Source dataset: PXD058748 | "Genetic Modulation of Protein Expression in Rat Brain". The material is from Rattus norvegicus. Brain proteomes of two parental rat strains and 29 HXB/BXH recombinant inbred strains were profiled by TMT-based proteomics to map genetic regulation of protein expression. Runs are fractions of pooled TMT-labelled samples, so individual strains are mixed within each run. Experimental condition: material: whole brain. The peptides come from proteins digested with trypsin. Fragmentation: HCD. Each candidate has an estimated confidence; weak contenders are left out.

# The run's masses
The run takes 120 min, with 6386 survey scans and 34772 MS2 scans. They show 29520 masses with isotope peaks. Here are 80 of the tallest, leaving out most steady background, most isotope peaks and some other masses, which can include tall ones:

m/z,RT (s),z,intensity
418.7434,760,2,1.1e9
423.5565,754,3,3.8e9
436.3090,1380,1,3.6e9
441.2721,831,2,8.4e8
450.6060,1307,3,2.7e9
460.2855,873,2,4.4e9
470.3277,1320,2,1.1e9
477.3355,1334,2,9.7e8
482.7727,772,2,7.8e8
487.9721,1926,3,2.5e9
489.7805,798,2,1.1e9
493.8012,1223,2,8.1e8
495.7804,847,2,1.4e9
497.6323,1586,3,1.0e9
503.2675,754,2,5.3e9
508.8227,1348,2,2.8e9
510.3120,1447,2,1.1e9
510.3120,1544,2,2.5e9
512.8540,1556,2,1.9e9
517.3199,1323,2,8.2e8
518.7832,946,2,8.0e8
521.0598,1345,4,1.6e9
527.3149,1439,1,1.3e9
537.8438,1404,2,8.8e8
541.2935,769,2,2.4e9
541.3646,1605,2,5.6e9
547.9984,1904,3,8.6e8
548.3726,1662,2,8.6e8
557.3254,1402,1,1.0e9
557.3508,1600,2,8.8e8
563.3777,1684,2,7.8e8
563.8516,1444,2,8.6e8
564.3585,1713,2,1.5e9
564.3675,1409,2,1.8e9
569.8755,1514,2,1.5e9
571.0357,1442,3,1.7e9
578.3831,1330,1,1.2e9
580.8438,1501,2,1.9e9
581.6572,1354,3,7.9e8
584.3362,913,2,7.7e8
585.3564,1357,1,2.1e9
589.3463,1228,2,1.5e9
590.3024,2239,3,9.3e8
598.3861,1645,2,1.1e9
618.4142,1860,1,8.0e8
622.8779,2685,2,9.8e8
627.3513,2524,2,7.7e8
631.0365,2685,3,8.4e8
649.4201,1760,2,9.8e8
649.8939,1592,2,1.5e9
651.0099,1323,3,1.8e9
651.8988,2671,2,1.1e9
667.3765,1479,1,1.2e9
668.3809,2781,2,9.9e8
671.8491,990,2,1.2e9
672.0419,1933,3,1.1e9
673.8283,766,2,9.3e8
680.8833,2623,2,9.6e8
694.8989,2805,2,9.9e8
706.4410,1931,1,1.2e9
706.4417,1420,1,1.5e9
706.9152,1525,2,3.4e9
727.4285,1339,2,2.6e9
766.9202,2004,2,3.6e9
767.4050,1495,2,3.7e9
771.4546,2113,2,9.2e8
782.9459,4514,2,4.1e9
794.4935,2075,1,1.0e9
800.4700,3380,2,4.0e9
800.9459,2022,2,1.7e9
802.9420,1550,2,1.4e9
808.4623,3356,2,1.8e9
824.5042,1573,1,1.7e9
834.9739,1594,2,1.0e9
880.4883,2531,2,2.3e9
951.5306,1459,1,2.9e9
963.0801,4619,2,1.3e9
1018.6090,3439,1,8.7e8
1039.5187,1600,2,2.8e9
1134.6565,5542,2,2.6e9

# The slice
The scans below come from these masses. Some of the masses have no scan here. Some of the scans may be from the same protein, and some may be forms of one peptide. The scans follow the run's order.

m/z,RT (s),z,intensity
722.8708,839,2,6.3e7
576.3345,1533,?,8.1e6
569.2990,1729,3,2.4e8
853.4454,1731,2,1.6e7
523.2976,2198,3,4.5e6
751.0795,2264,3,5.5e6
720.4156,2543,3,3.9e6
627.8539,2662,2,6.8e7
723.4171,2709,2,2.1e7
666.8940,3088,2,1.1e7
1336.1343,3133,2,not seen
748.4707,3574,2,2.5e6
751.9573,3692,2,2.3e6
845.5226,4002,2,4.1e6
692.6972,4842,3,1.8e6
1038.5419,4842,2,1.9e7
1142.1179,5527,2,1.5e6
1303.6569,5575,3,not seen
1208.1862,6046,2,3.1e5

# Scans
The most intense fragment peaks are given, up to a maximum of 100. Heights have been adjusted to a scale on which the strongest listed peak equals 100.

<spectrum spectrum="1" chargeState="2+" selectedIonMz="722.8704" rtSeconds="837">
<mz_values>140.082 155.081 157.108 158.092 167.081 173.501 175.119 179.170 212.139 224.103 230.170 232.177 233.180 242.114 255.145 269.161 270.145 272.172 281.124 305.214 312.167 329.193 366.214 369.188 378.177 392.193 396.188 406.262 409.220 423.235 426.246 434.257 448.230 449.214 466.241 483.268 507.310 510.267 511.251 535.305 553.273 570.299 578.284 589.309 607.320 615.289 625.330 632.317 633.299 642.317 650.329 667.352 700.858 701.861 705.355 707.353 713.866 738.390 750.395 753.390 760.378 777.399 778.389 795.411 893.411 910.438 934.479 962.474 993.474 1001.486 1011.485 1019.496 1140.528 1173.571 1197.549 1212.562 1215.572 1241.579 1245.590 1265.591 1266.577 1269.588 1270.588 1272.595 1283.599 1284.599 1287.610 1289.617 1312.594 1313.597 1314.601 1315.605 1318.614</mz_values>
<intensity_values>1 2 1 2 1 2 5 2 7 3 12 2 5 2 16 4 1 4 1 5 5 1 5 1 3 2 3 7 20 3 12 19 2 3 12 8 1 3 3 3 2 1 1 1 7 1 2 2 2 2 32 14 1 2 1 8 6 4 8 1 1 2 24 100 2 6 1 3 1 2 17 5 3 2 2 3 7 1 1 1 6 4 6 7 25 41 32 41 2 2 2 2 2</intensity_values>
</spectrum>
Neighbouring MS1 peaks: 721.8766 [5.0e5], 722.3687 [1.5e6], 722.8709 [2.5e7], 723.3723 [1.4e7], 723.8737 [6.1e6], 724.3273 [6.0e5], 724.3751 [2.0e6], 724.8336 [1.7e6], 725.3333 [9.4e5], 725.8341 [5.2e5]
Candidate peptides:
1. (tmtpro)-ETDGAPSGPGPR, secure, 99%
Protein: Centriole, cilia and spindle-associated protein (Ccsap, A0ABK0LGN9)
Assignments: [(155.081, "int(GP)"), (157.108, "y1-H2O"), (158.092, "y1-NH3"), (175.119, "y1"), (224.103, "int(PSG-H2O)"), (242.114, "int(PSG)"), (255.145, "y2-NH3"), (272.172, "y2"), (305.214, "whole tag"), (312.167, "y3-NH3"), (329.193, "y3"), (396.188, "int(PSGPG)"), (406.262, "a1"), (409.220, "y4-NH3"), (426.246, "y4"), (434.257, "b1"), (466.241, "y5-NH3"), (483.268, "y5"), (507.310, "a2"), (535.305, "b2"), (553.273, "y6-NH3"), (570.299, "y6"), (632.317, "b3-H2O"), (650.329, "b3"), (667.352, "y7"), (707.353, "b4"), (713.866, "prec-H2O 2+"), (738.390, "y8"), (750.395, "a5"), (760.378, "b5-H2O"), (777.399, "y9-H2O"), (778.389, "b5"), (795.411, "y9"), (893.411, "y10-NH3"), (910.438, "y10"), (934.479, "a7"), (962.474, "b7"), (993.474, "y11-H2O"), (1001.486, "b8-H2O"), (1011.485, "y11"), (1019.496, "b8"), (1173.571, "b10")]

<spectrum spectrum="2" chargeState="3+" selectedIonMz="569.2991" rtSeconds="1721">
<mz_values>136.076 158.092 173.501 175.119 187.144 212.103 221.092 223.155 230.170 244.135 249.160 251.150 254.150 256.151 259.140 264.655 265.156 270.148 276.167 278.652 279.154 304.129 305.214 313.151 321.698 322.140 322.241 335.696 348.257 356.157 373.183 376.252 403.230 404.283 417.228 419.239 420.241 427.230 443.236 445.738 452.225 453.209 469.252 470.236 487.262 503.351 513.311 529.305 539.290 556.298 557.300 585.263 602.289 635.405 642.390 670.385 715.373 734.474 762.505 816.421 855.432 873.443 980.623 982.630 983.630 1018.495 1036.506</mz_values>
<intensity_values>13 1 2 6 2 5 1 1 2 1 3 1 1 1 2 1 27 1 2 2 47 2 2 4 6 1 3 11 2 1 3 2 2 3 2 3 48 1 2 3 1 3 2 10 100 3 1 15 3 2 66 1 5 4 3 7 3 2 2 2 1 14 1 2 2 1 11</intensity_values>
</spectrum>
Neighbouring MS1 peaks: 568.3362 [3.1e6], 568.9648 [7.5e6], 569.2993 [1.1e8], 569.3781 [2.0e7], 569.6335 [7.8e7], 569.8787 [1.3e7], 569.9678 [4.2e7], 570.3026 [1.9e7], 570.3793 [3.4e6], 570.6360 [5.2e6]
Candidate peptides:
1. (tmtpro)-DHLYGTLDPNTR, secure, 99%
Protein: Cytoplasmic dynein 1 heavy chain 1 (Dync1h1, P38650)
Assignments: [(136.076, "Y immonium"), (158.092, "y1-NH3"), (175.119, "y1"), (212.103, "int(PN)"), (221.092, "int(YG)"), (223.155, "int(HL-CO)"), (244.135, "y4 2+"), (251.150, "int(HL)"), (259.140, "y2-NH3"), (270.148, "b2-H2O 2+"), (276.167, "y2"), (279.154, "b2 2+"), (304.129, "int(YGT-H2O)"), (305.214, "whole tag"), (313.151, "int(PNT)"), (322.140, "int(YGT)"), (335.696, "b3 2+"), (373.183, "y3-NH3"), (417.228, "b4 2+"), (420.241, "b1"), (445.738, "b5 2+"), (469.252, "y4-H2O"), (470.236, "y4-NH3"), (487.262, "y4"), (529.305, "a2"), (539.290, "b2-H2O"), (557.300, "b2"), (585.263, "y5-NH3"), (602.289, "y5"), (642.390, "a3"), (670.385, "b3"), (715.373, "y6"), (816.421, "y7"), (855.432, "y8-H2O"), (873.443, "y8"), (1018.495, "y9-H2O"), (1036.506, "y9")]

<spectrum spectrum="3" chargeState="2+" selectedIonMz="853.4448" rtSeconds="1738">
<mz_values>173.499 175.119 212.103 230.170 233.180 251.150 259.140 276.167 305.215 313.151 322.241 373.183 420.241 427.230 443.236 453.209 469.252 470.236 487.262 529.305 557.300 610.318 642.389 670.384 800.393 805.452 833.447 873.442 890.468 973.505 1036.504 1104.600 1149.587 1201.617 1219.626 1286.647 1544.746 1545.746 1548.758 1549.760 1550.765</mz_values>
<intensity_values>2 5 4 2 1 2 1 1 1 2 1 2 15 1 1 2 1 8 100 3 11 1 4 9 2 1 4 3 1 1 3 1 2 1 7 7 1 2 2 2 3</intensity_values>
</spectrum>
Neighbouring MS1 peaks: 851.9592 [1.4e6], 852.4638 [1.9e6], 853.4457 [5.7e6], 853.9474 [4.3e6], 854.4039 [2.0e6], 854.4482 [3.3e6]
The same neutral mass as scan 2, at another charge and at about the same time. The peaks in common include scan 2's b1, b2, b3, y1, y2, y4, y8 and y9.
Candidate peptides:
1. (tmtpro)-DHLYGTLDPNTR, secure, 99%
Protein: Cytoplasmic dynein 1 heavy chain 1 (Dync1h1, P38650)
Assignments: [(175.119, "y1"), (212.103, "int(PN)"), (251.150, "int(HL)"), (259.140, "y2-NH3"), (276.167, "y2"), (305.215, "whole tag"), (313.151, "int(PNT)"), (373.183, "y3-NH3"), (420.241, "b1"), (469.252, "y4-H2O"), (470.236, "y4-NH3"), (487.262, "y4"), (529.305, "a2"), (557.300, "b2"), (610.318, "b8 2+"), (642.389, "a3"), (670.384, "b3"), (805.452, "a4"), (833.447, "b4"), (873.442, "y8"), (890.468, "b5"), (973.505, "b6-H2O"), (1036.504, "y9"), (1104.600, "b7"), (1149.587, "y10"), (1201.617, "b8-H2O"), (1219.626, "b8"), (1286.647, "y11")]

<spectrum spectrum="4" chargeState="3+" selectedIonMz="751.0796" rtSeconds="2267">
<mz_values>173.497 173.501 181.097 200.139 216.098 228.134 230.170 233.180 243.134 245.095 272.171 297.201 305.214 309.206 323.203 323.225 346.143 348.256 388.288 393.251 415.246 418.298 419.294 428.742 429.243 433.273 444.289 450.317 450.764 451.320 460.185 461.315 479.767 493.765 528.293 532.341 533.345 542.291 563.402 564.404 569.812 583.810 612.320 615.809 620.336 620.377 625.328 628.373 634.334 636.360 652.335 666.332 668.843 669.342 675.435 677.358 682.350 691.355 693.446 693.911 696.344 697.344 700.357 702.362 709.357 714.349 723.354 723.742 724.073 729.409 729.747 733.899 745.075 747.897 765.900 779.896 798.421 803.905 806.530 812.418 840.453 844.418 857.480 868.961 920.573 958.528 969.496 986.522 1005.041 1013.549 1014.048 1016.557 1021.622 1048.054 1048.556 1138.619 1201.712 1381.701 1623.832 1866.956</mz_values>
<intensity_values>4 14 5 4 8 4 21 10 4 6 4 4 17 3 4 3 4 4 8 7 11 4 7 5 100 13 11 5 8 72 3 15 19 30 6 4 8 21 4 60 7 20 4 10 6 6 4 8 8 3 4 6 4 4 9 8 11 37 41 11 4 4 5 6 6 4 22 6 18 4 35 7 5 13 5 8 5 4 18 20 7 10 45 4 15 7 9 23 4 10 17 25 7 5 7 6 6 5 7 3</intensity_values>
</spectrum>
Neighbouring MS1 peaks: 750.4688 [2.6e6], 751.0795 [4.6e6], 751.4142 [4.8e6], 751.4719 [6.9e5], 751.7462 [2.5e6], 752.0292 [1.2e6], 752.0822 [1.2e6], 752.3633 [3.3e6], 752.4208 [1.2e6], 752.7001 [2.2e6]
Candidate peptides:
1. (tmtpro)-RPSPDEPM(ox)TNLELK(tmtpro), secure, 99%
Protein: Cysteine and histidine-rich domain-containing protein 1 (Chordc1, D4A4T9)
Assignments: [(200.139, "int(NL-CO)"), (216.098, "int(TN)"), (228.134, "int(NL)"), (243.134, "int(LE)"), (245.095, "int(PM(ox))"), (305.214, "whole tag"), (323.203, "b3 2+"), (346.143, "int(PM(ox)T)"), (429.243, "b5 2+"), (451.320, "y1"), (460.185, "int(PM(ox)TN)"), (461.315, "b1"), (493.765, "b6 2+"), (542.291, "b7 2+"), (564.404, "y2"), (615.809, "b8 2+"), (628.373, "b3-NH3"), (666.332, "b9 2+"), (675.435, "y3-H2O"), (693.446, "y3"), (714.349, "b10-H2O 2+"), (723.354, "b10 2+"), (729.747, "prec-CH4SO 3+"), (745.075, "prec-H2O 3+"), (779.896, "b11 2+"), (806.530, "y4"), (840.453, "b5-NH3"), (844.418, "b12 2+"), (857.480, "b5"), (920.573, "y5"), (958.528, "a6"), (969.496, "b6-NH3"), (986.522, "b6"), (1021.622, "y6"), (1201.712, "y8-CH4SO"), (1381.701, "b10-CH4SO"), (1623.832, "b12-CH4SO")]

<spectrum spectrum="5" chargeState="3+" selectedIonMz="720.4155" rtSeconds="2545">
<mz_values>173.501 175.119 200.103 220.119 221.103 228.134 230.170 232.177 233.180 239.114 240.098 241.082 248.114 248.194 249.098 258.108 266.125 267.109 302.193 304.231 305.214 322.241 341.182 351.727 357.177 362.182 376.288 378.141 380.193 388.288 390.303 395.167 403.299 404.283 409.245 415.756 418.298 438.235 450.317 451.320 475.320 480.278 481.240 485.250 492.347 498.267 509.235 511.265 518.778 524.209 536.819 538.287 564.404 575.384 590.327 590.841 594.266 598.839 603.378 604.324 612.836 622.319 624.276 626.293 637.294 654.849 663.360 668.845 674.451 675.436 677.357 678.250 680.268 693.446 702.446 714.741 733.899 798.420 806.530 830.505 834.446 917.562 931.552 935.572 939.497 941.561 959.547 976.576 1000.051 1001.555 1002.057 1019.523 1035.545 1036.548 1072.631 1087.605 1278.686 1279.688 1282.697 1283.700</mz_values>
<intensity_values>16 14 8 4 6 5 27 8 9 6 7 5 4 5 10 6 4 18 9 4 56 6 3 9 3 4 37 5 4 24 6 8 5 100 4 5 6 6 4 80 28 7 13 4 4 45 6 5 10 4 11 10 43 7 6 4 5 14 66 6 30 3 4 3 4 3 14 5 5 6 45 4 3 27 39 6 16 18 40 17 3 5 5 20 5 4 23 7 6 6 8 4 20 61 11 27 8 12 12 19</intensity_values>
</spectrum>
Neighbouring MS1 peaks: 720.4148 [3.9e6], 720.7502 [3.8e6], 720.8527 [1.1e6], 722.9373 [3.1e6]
Candidate peptides:
1. (tmtpro)-VAQVQEQHELEIK(tmtpro), secure, 99%
Protein: 5-azacytidine induced gene 1 (Predicted), isoform CRA_a (Cep131, A6HLA8)
Assignments: [(200.103, "int(AQ)"), (228.134, "int(QV)"), (239.114, "int(HE-CO)"), (240.098, "int(QE-H2O)"), (249.098, "int(HE-H2O)"), (258.108, "int(QE)"), (266.125, "int(QH)"), (267.109, "int(HE)"), (305.214, "whole tag"), (357.177, "int(VQE)"), (362.182, "int(HEL-H2O)"), (376.288, "a1"), (380.193, "int(HEL)"), (395.167, "int(EQH)"), (404.283, "b1"), (451.320, "y1"), (475.320, "b2"), (509.235, "int(HELE)"), (524.209, "int(EQHE)"), (536.819, "y6 2+"), (564.404, "y2"), (575.384, "a3"), (603.378, "b3"), (604.324, "b8-NH3 2+"), (612.836, "b8 2+"), (668.845, "b9-NH3 2+"), (674.451, "a4"), (675.436, "y3-H2O"), (677.357, "b9 2+"), (693.446, "y3"), (702.446, "b4"), (714.741, "prec-NH3 3+"), (733.899, "b10 2+"), (798.420, "b11 2+"), (806.530, "y4"), (830.505, "b5"), (834.446, "y11-NH3 2+"), (917.562, "y5-H2O"), (931.552, "a6"), (935.572, "y5"), (959.547, "b6"), (1072.631, "y6"), (1087.605, "b7")]

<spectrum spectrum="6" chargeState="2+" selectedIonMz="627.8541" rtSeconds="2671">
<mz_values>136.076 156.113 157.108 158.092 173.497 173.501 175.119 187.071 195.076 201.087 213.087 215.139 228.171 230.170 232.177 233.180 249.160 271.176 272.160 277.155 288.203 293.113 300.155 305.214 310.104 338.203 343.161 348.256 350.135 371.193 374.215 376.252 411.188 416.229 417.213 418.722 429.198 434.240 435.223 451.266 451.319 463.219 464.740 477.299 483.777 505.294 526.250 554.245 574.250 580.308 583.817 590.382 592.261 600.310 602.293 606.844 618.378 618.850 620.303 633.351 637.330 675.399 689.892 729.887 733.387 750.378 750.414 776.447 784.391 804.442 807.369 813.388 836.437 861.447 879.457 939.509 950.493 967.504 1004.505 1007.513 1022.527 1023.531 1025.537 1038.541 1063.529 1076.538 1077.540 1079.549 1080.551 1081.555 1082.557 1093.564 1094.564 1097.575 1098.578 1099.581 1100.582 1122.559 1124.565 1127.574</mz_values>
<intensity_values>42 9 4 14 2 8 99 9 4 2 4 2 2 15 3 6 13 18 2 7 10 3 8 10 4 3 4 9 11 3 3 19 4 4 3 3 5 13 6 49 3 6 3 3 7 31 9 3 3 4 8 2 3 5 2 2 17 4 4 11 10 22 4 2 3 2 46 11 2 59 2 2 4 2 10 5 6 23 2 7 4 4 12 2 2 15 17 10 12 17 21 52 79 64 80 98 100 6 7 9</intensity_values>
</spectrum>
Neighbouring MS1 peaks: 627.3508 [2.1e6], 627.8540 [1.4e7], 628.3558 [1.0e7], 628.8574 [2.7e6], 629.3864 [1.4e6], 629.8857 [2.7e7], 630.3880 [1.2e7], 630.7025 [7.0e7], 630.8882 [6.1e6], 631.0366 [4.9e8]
Candidate peptides:
1. (tmtpro)-AELGEYIR, secure, 99%
Protein: Cytoplasmic dynein 1 heavy chain 1 (Dync1h1, P38650)
Assignments: [(136.076, "Y immonium"), (157.108, "y1-H2O"), (158.092, "y1-NH3"), (175.119, "y1"), (271.176, "y2-NH3"), (288.203, "y2"), (300.155, "int(ELG)"), (305.214, "whole tag"), (348.256, "a1"), (350.135, "int(GEY)"), (376.252, "b1"), (429.198, "int(ELGE)"), (434.240, "y3-NH3"), (451.266, "y3"), (463.219, "int(LGEY)"), (477.299, "a2"), (505.294, "b2"), (580.308, "y4"), (590.382, "a3"), (618.378, "b3"), (618.850, "prec-H2O 2+"), (620.303, "y5-NH3"), (637.330, "y5"), (675.399, "b4"), (733.387, "y6-NH3"), (750.414, "y6"), (776.447, "a5"), (804.442, "b5"), (861.447, "y7-H2O"), (879.457, "y7"), (939.509, "a6"), (967.504, "b6")]

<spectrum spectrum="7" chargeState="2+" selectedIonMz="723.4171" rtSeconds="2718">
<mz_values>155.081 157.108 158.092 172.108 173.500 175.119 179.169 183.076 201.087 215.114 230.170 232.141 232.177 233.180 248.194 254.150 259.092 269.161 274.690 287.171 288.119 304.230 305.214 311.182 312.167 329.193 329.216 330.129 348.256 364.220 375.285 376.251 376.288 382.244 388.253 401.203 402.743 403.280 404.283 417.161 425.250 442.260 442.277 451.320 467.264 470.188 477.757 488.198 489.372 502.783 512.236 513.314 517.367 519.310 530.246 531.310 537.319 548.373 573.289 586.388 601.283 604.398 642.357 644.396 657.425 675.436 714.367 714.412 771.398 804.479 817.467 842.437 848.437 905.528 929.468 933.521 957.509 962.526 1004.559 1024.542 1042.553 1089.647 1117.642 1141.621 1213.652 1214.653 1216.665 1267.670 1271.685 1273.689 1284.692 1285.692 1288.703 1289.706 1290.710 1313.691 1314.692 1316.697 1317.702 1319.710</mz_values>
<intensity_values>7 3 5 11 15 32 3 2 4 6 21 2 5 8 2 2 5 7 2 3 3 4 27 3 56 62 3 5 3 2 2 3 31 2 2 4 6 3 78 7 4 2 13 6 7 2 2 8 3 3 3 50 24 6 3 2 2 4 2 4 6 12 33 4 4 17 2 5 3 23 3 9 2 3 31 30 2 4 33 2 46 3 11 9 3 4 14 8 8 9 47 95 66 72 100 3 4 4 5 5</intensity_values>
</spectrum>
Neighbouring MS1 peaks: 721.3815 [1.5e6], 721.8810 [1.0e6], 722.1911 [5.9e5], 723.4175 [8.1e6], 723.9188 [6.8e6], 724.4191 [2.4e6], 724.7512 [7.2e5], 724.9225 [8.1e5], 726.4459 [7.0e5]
Candidate peptides:
1. (tmtpro)-VISAEEALPGR, secure, 99%
Protein: Mitochondrial peptide methionine sulfoxide reductase (Msra, Q923M1)
Assignments: [(155.081, "int(PG)"), (157.108, "y1-H2O"), (158.092, "y1-NH3"), (175.119, "y1"), (183.076, "int(AE-H2O)"), (201.087, "int(AE)"), (215.114, "y2-NH3"), (232.141, "y2"), (259.092, "int(EE)"), (288.119, "int(SAE)"), (305.214, "whole tag"), (311.182, "y3-H2O"), (312.167, "y3-NH3"), (329.193, "y3"), (330.129, "int(AEE)"), (376.288, "a1"), (401.203, "int(ISAE)"), (404.283, "b1"), (417.161, "int(SAEE)"), (425.250, "y4-NH3"), (442.277, "y4"), (489.372, "a2"), (513.314, "y5"), (517.367, "b2"), (586.388, "b3-H2O"), (604.398, "b3"), (642.357, "y6"), (657.425, "b4-H2O"), (675.436, "b4"), (714.412, "prec-H2O 2+"), (771.398, "y7"), (804.479, "b5"), (842.437, "y8"), (905.528, "a6"), (929.468, "y9"), (933.521, "b6"), (1004.559, "b7"), (1024.542, "y10-H2O"), (1042.553, "y10"), (1089.647, "a8"), (1117.642, "b8")]

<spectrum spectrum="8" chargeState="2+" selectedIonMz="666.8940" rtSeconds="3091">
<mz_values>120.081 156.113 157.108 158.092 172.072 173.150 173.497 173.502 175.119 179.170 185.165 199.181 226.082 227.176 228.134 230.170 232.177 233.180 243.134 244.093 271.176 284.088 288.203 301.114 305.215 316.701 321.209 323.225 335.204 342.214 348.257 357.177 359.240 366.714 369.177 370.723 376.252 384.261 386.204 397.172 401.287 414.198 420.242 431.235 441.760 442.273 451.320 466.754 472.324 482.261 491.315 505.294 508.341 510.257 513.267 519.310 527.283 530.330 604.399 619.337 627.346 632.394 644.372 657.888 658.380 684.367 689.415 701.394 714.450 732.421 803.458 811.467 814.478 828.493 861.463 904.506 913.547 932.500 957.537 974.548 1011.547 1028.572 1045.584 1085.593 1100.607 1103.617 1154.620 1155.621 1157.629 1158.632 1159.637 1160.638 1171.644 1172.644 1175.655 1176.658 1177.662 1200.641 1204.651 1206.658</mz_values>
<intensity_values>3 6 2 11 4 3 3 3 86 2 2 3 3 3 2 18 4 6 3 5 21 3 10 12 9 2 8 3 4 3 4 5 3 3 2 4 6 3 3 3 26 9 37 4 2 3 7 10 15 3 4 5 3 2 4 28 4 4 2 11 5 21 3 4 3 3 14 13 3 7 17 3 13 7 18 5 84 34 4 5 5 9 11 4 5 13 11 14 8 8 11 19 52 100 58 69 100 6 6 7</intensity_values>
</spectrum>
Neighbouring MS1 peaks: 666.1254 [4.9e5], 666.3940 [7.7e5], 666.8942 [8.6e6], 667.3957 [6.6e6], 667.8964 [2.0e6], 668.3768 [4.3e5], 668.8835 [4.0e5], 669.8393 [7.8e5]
Candidate peptides:
1. (tmtpro)-AENLELAIR, secure, 99%
Protein: Paladin (Pald1, D3ZCT5)
Assignments: [(157.108, "y1-H2O"), (158.092, "y1-NH3"), (175.119, "y1"), (271.176, "y2-NH3"), (288.203, "y2"), (305.215, "whole tag"), (342.214, "y3-NH3"), (348.257, "a1"), (357.177, "int(ENL)"), (359.240, "y3"), (376.252, "b1"), (472.324, "y4"), (505.294, "b2"), (619.337, "b3"), (657.888, "prec-H2O 2+"), (658.380, "prec-NH3 2+"), (714.450, "y6"), (732.421, "b4"), (811.467, "y7-NH3"), (828.493, "y7"), (861.463, "b5"), (957.537, "y8"), (974.548, "b6"), (1045.584, "b7")]

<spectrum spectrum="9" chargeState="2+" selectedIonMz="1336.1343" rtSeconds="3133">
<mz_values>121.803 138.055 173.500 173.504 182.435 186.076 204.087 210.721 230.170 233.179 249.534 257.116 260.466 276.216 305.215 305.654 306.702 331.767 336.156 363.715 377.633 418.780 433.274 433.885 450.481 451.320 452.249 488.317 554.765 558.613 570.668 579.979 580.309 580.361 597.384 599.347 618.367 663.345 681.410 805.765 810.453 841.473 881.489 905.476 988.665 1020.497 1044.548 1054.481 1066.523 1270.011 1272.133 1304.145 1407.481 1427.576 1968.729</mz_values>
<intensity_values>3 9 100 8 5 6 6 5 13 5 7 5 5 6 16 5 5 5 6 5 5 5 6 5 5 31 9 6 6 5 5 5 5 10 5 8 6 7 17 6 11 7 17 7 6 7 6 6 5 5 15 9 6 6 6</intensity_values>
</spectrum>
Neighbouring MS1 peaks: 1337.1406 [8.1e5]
Candidate peptides:
1. (tmtpro)-M(ox)QM(ox)LEDEDDLAYAETEK(tmtpro), secure, 99%
Protein: Cytoplasmic dynein 1 heavy chain 1 (Dync1h1, P38650)
Assignments: [(305.215, "whole tag"), (451.320, "y1"), (452.249, "b1"), (580.309, "b2"), (580.361, "y2"), (663.345, "y9-H2O 2+"), (681.410, "y3"), (810.453, "y4"), (881.489, "y5"), (905.476, "b5-CH4SO"), (1020.497, "b6-CH4SO"), (1044.548, "y6")]

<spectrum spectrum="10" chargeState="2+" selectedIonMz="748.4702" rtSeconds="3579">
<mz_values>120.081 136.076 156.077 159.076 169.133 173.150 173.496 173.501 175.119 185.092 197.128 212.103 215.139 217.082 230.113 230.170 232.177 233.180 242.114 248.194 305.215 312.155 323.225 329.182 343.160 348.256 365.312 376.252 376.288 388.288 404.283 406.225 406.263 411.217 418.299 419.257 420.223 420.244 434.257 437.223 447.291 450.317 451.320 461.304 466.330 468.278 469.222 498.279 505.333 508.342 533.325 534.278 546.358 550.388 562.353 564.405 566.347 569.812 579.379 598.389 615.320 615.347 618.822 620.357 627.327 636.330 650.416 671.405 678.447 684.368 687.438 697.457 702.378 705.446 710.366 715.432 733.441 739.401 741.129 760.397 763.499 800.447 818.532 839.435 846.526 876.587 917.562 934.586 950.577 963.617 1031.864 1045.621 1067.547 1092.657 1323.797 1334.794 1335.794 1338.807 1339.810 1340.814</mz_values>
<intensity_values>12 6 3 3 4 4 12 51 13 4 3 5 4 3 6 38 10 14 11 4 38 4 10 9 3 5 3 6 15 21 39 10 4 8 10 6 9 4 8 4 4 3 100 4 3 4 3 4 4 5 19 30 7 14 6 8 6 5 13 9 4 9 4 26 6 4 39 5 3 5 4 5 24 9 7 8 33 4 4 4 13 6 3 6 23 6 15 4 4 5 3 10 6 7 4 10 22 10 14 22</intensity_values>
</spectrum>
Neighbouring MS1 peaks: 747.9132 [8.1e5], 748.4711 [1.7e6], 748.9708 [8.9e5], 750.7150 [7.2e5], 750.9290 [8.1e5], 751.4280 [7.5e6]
Candidate peptides:
1. (tmtpro)-VESLIAQK(tmtpro), secure, 99%
Protein: Laminin subunit beta-1 (Lamb1, A0A8I5ZQ25)
Assignments: [(305.215, "whole tag"), (376.288, "a1"), (404.283, "b1"), (451.320, "y1"), (505.333, "a2"), (533.325, "b2"), (562.353, "y2-NH3"), (579.379, "y2"), (620.357, "b3"), (650.416, "y3"), (705.446, "a4"), (715.432, "b4-H2O"), (733.441, "b4"), (763.499, "y4"), (818.532, "a5"), (846.526, "b5"), (876.587, "y5"), (917.562, "b6"), (963.617, "y6"), (1045.621, "b7"), (1092.657, "y7")]

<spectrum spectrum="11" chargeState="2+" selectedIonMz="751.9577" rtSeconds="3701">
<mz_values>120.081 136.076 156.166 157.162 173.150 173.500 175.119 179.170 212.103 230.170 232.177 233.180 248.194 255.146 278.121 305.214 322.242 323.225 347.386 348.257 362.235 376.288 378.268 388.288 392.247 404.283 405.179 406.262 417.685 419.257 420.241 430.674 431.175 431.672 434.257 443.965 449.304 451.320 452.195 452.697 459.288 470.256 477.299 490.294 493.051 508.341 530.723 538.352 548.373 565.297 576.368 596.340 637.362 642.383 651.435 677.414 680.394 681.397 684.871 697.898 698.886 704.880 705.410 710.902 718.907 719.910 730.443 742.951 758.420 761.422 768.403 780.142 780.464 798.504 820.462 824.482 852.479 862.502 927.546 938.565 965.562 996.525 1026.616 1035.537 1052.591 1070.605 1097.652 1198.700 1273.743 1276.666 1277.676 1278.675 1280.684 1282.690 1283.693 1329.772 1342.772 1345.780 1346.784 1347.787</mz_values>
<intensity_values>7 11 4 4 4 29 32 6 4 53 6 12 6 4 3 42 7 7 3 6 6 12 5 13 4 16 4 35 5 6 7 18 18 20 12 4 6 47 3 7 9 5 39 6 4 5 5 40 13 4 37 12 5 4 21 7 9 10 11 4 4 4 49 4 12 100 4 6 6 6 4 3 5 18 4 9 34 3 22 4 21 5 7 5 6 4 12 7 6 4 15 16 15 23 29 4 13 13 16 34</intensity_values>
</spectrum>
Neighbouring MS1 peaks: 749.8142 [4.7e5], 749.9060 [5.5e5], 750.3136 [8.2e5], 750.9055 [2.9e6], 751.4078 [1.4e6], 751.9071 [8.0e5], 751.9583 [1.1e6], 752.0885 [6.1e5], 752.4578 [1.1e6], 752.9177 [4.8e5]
Candidate peptides:
1. (tmtpro)-TAVEFLSK(tmtpro), secure, 99%
Protein: ATP-dependent RNA helicase DHX30 (Dhx30, Q5BJS0)
Assignments: [(120.081, "F immonium"), (305.214, "whole tag"), (378.268, "a1"), (406.262, "b1"), (449.304, "a2"), (451.320, "y1"), (459.288, "b2-H2O"), (477.299, "b2"), (538.352, "y2"), (548.373, "a3"), (576.368, "b3"), (651.435, "y3"), (677.414, "a4"), (705.410, "b4"), (742.951, "prec-H2O 2+"), (798.504, "y4"), (824.482, "a5"), (852.479, "b5"), (927.546, "y5"), (965.562, "b6"), (1026.616, "y6"), (1052.591, "b7"), (1097.652, "y7")]

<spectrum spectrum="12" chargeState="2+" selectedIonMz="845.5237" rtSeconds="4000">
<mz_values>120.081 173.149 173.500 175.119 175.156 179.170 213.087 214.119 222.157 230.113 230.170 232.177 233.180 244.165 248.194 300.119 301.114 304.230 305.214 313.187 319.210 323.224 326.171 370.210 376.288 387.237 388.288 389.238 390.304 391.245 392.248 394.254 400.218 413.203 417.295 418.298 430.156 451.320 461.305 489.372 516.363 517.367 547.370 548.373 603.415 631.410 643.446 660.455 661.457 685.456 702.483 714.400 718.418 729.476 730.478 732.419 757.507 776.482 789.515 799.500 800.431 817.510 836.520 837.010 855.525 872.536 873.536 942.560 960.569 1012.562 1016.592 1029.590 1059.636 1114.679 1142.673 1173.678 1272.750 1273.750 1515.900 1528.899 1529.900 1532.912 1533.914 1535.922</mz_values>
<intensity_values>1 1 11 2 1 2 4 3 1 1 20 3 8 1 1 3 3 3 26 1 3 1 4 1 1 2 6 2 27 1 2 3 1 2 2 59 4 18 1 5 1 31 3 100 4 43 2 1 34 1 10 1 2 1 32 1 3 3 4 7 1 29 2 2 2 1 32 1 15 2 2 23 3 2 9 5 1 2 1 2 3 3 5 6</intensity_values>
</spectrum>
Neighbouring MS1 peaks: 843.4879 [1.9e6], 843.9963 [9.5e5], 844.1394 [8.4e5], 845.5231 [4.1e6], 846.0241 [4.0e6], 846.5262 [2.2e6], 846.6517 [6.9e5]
Candidate peptides:
1. (tmtpro)-LVNVSPDLPK(tmtpro), secure, 99%
Protein: SPHK1 interactor, AKAP domain containing (Sphkap, A0A8I6AFF4)
Assignments: [(213.087, "int(PD)"), (214.119, "int(VN)"), (300.119, "int(SPD)"), (305.214, "whole tag"), (313.187, "int(VNV)"), (326.171, "int(PDL)"), (390.304, "a1"), (400.218, "int(VNVS)"), (413.203, "int(SPDL)"), (418.298, "b1"), (451.320, "y1"), (489.372, "a2"), (517.367, "b2"), (548.373, "y2"), (603.415, "a3"), (631.410, "b3"), (643.446, "y3-H2O"), (661.457, "y3"), (702.483, "a4"), (730.478, "b4"), (776.482, "y4"), (789.515, "a5"), (799.500, "b5-H2O"), (817.510, "b5"), (836.520, "prec-H2O 2+"), (837.010, "prec-NH3 2+"), (855.525, "y5-H2O"), (873.536, "y5"), (942.560, "y6-H2O"), (960.569, "y6"), (1012.562, "b7-NH3"), (1029.590, "b7"), (1059.636, "y7"), (1114.679, "a8"), (1142.673, "b8"), (1173.678, "y8"), (1272.750, "y9"), (1273.750, "y9 isotope")]

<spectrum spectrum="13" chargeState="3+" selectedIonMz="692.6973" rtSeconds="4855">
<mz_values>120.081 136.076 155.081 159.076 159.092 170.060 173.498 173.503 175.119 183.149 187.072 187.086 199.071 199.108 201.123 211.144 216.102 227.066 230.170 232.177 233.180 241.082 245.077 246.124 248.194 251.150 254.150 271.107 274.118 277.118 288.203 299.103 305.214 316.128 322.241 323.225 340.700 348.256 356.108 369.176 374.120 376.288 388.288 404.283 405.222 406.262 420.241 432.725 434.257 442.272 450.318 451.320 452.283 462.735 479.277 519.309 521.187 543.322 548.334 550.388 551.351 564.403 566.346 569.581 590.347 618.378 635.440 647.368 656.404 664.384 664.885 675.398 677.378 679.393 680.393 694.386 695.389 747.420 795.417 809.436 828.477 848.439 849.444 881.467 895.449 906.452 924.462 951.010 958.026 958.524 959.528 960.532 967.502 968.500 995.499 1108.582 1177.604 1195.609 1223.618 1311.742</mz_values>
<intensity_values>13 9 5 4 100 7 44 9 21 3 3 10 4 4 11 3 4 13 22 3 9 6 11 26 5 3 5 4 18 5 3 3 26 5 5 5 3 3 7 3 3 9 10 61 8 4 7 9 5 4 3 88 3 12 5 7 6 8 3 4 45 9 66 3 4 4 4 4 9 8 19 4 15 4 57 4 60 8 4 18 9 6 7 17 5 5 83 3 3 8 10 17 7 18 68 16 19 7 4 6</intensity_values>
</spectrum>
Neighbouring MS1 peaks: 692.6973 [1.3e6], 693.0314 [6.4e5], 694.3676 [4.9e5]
Candidate peptides:
1. (tmtpro)-VFEEDALSWEDK(tmtpro), secure, 99%
Protein: Cytoplasmic dynein 1 heavy chain 1 (Dync1h1, P38650)
Assignments: [(120.081, "F immonium"), (159.076, "int(DA-CO)"), (159.092, "W immonium"), (187.072, "int(DA)"), (201.123, "int(LS)"), (227.066, "int(ED-H2O)"), (245.077, "int(ED)"), (246.124, "int(SW-CO)"), (274.118, "int(SW)"), (277.118, "int(FE)"), (305.214, "whole tag"), (316.128, "int(WE)"), (356.108, "int(EED-H2O)"), (374.120, "int(EED)"), (376.288, "a1"), (404.283, "b1"), (432.725, "y4-NH3 2+"), (451.320, "y1"), (521.187, "int(FEED)"), (548.334, "y2-H2O"), (551.351, "b2"), (566.346, "y2"), (677.378, "y3-H2O"), (680.393, "b3"), (695.389, "y3"), (809.436, "b4"), (881.467, "y4"), (906.452, "b5-H2O"), (924.462, "b5"), (967.502, "a6"), (968.500, "y5"), (995.499, "b6"), (1108.582, "b7"), (1177.604, "b8-H2O"), (1195.609, "b8")]

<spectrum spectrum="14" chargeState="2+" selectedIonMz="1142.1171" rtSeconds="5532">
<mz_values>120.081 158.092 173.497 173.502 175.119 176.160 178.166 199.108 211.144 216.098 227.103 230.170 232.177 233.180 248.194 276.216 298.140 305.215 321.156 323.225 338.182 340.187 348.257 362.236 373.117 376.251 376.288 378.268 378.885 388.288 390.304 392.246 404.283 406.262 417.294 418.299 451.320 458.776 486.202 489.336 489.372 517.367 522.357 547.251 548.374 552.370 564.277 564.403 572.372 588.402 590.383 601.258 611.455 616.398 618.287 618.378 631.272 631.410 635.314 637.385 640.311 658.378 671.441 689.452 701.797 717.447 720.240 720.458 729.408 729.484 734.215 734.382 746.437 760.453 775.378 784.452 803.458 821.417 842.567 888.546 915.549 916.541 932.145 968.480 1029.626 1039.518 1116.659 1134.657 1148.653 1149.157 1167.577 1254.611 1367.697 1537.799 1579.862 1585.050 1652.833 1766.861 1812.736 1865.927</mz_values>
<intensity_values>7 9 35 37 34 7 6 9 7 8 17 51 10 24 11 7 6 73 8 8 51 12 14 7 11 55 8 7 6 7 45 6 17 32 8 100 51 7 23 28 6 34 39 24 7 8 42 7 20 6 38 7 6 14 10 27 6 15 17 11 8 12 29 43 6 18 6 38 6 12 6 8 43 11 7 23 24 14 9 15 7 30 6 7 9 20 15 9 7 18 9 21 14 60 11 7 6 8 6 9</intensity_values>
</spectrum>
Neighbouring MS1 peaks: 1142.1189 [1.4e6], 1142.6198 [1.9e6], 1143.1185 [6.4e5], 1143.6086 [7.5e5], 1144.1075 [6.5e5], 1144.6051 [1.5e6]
Candidate peptides:
1. (tmtpro)-LVNDGILSQAFSVAPEYR, secure, 99%
Protein: Diacylglycerol lipase-beta (Daglb, P0C1S9)
Assignments: [(120.081, "F immonium"), (158.092, "y1-NH3"), (175.119, "y1"), (298.140, "int(APE)"), (305.215, "whole tag"), (321.156, "y2-NH3"), (338.182, "y2"), (390.304, "a1"), (418.299, "b1"), (489.372, "a2"), (517.367, "b2"), (547.251, "y4-NH3"), (564.277, "y4"), (618.287, "y5-NH3"), (631.410, "b3"), (635.314, "y5"), (729.408, "b4-NH3"), (734.382, "y6"), (746.437, "b4"), (803.458, "b5"), (821.417, "y7"), (888.546, "a6"), (916.541, "b6"), (968.480, "y8"), (1029.626, "b7"), (1039.518, "y9"), (1116.659, "b8"), (1167.577, "y10"), (1254.611, "y11"), (1367.697, "y12"), (1537.799, "y14"), (1652.833, "y15"), (1766.861, "y16"), (1865.927, "y17")]

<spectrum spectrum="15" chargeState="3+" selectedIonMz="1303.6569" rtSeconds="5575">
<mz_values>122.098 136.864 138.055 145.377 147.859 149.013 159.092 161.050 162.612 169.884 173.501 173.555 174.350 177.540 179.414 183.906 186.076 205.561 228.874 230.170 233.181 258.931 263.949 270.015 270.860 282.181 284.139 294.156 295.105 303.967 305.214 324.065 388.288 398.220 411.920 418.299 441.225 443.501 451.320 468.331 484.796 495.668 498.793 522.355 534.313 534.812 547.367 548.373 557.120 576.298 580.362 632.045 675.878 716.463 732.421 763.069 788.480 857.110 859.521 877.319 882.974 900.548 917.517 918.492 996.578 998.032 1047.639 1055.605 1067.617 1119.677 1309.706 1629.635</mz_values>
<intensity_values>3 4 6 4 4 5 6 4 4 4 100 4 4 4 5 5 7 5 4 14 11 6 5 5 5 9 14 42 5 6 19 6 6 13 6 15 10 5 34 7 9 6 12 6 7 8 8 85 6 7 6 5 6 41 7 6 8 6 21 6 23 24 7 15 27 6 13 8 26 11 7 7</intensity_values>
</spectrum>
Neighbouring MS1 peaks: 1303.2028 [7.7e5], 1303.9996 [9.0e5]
Candidate peptides:
1. (tmtpro)-LLEQAHAPWLWDAWGPDSPSDSSASPSPAPK(tmtpro), probable, 90%
Protein: Centriole, cilia and spindle-associated protein (Ccsap, A0ABK0LGN9)
Assignments: [(159.092, "W immonium"), (284.139, "int(PW)"), (305.214, "whole tag"), (418.299, "b1"), (451.320, "y1"), (498.793, "b6 2+"), (534.313, "b7 2+"), (534.812, "b7 2+ isotope"), (548.373, "y2"), (675.878, "b9 2+"), (716.463, "y4"), (732.421, "b10 2+"), (788.480, "b4"), (859.521, "b5"), (882.974, "b12 2+"), (900.548, "y6"), (918.492, "b13 2+"), (996.578, "b6"), (1067.617, "b7")]

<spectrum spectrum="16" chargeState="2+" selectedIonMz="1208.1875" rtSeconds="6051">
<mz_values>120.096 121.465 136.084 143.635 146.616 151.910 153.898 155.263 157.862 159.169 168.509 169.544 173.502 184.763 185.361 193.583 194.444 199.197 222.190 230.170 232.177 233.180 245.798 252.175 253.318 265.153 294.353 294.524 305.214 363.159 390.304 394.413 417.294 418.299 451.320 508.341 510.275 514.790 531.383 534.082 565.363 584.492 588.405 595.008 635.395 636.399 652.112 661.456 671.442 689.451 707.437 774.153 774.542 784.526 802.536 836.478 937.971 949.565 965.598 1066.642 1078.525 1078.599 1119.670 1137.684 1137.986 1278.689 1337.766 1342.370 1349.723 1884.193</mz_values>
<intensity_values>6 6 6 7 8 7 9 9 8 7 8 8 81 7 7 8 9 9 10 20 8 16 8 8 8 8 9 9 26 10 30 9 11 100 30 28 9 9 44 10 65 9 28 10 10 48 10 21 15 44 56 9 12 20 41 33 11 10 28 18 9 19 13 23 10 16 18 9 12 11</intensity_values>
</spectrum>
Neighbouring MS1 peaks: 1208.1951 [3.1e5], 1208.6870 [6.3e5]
Candidate peptides:
1. (tmtpro)-LLGTIYTAAEEIEAAGGK(tmtpro), secure, 99%
Protein: Hydroxysteroid dehydrogenase-like protein 2 (Hsdl2, Q4V8F9)
Assignments: [(305.214, "whole tag"), (390.304, "a1"), (418.299, "b1"), (451.320, "y1"), (508.341, "y2"), (531.383, "b2"), (565.363, "y3"), (588.405, "b3"), (636.399, "y4"), (661.456, "a4"), (671.442, "b4-H2O"), (689.451, "b4"), (707.437, "y5"), (774.542, "a5"), (784.526, "b5-H2O"), (802.536, "b5"), (836.478, "y6"), (949.565, "y7"), (965.598, "b6"), (1066.642, "b7"), (1078.599, "y8"), (1119.670, "b8-H2O"), (1137.684, "b8"), (1278.689, "y10"), (1337.766, "b10"), (1349.723, "y11")]

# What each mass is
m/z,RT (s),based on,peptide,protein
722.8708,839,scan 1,(tmtpro)-ETDGAPSGPGPR,Ccsap
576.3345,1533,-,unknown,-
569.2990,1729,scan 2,(tmtpro)-DHLYGTLDPNTR,Dync1h1
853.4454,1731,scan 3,(tmtpro)-DHLYGTLDPNTR,Dync1h1
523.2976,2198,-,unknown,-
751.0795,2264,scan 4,(tmtpro)-RPSPDEPM(ox)TNLELK(tmtpro),Chordc1
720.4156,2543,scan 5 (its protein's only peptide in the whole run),(tmtpro)-VAQVQEQHELEIK(tmtpro),Cep131 (rests on one peptide)
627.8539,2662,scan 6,(tmtpro)-AELGEYIR,Dync1h1
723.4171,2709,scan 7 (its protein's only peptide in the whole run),(tmtpro)-VISAEEALPGR,Msra (rests on one peptide)
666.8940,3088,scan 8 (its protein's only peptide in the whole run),(tmtpro)-AENLELAIR,Pald1 (rests on one peptide)
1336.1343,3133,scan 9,(tmtpro)-M(ox)QM(ox)LEDEDDLAYAETEK(tmtpro),Dync1h1
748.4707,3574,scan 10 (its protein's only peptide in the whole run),(tmtpro)-VESLIAQK(tmtpro),Lamb1 (rests on one peptide)
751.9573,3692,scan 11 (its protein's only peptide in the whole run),(tmtpro)-TAVEFLSK(tmtpro),Dhx30 (rests on one peptide)
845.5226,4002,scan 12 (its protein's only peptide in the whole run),(tmtpro)-LVNVSPDLPK(tmtpro),Sphkap (rests on one peptide)
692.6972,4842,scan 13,(tmtpro)-VFEEDALSWEDK(tmtpro),Dync1h1
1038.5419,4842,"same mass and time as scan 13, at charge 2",(tmtpro)-VFEEDALSWEDK(tmtpro),Dync1h1
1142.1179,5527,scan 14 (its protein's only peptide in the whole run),(tmtpro)-LVNDGILSQAFSVAPEYR,Daglb (rests on one peptide)
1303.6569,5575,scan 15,(tmtpro)-LLEQAHAPWLWDAWGPDSPSDSSASPSPAPK(tmtpro),Ccsap
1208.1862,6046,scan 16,(tmtpro)-LLGTIYTAAEEIEAAGGK(tmtpro),Hsdl2

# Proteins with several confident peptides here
- Scans 1 and 15: 2 peptides of Centriole, cilia and spindle-associated protein (Ccsap, A0ABK0LGN9). These scans cover residues 134-164 and 218-229 of its 347 residues.
- Scans 2, 3, 6, 9 and 13: 4 peptides of Cytoplasmic dynein 1 heavy chain 1 (Dync1h1, P38650). These scans cover residues 1513-1524, 2260-2271, 2510-2517 and 4344-4360 of its 4644 residues.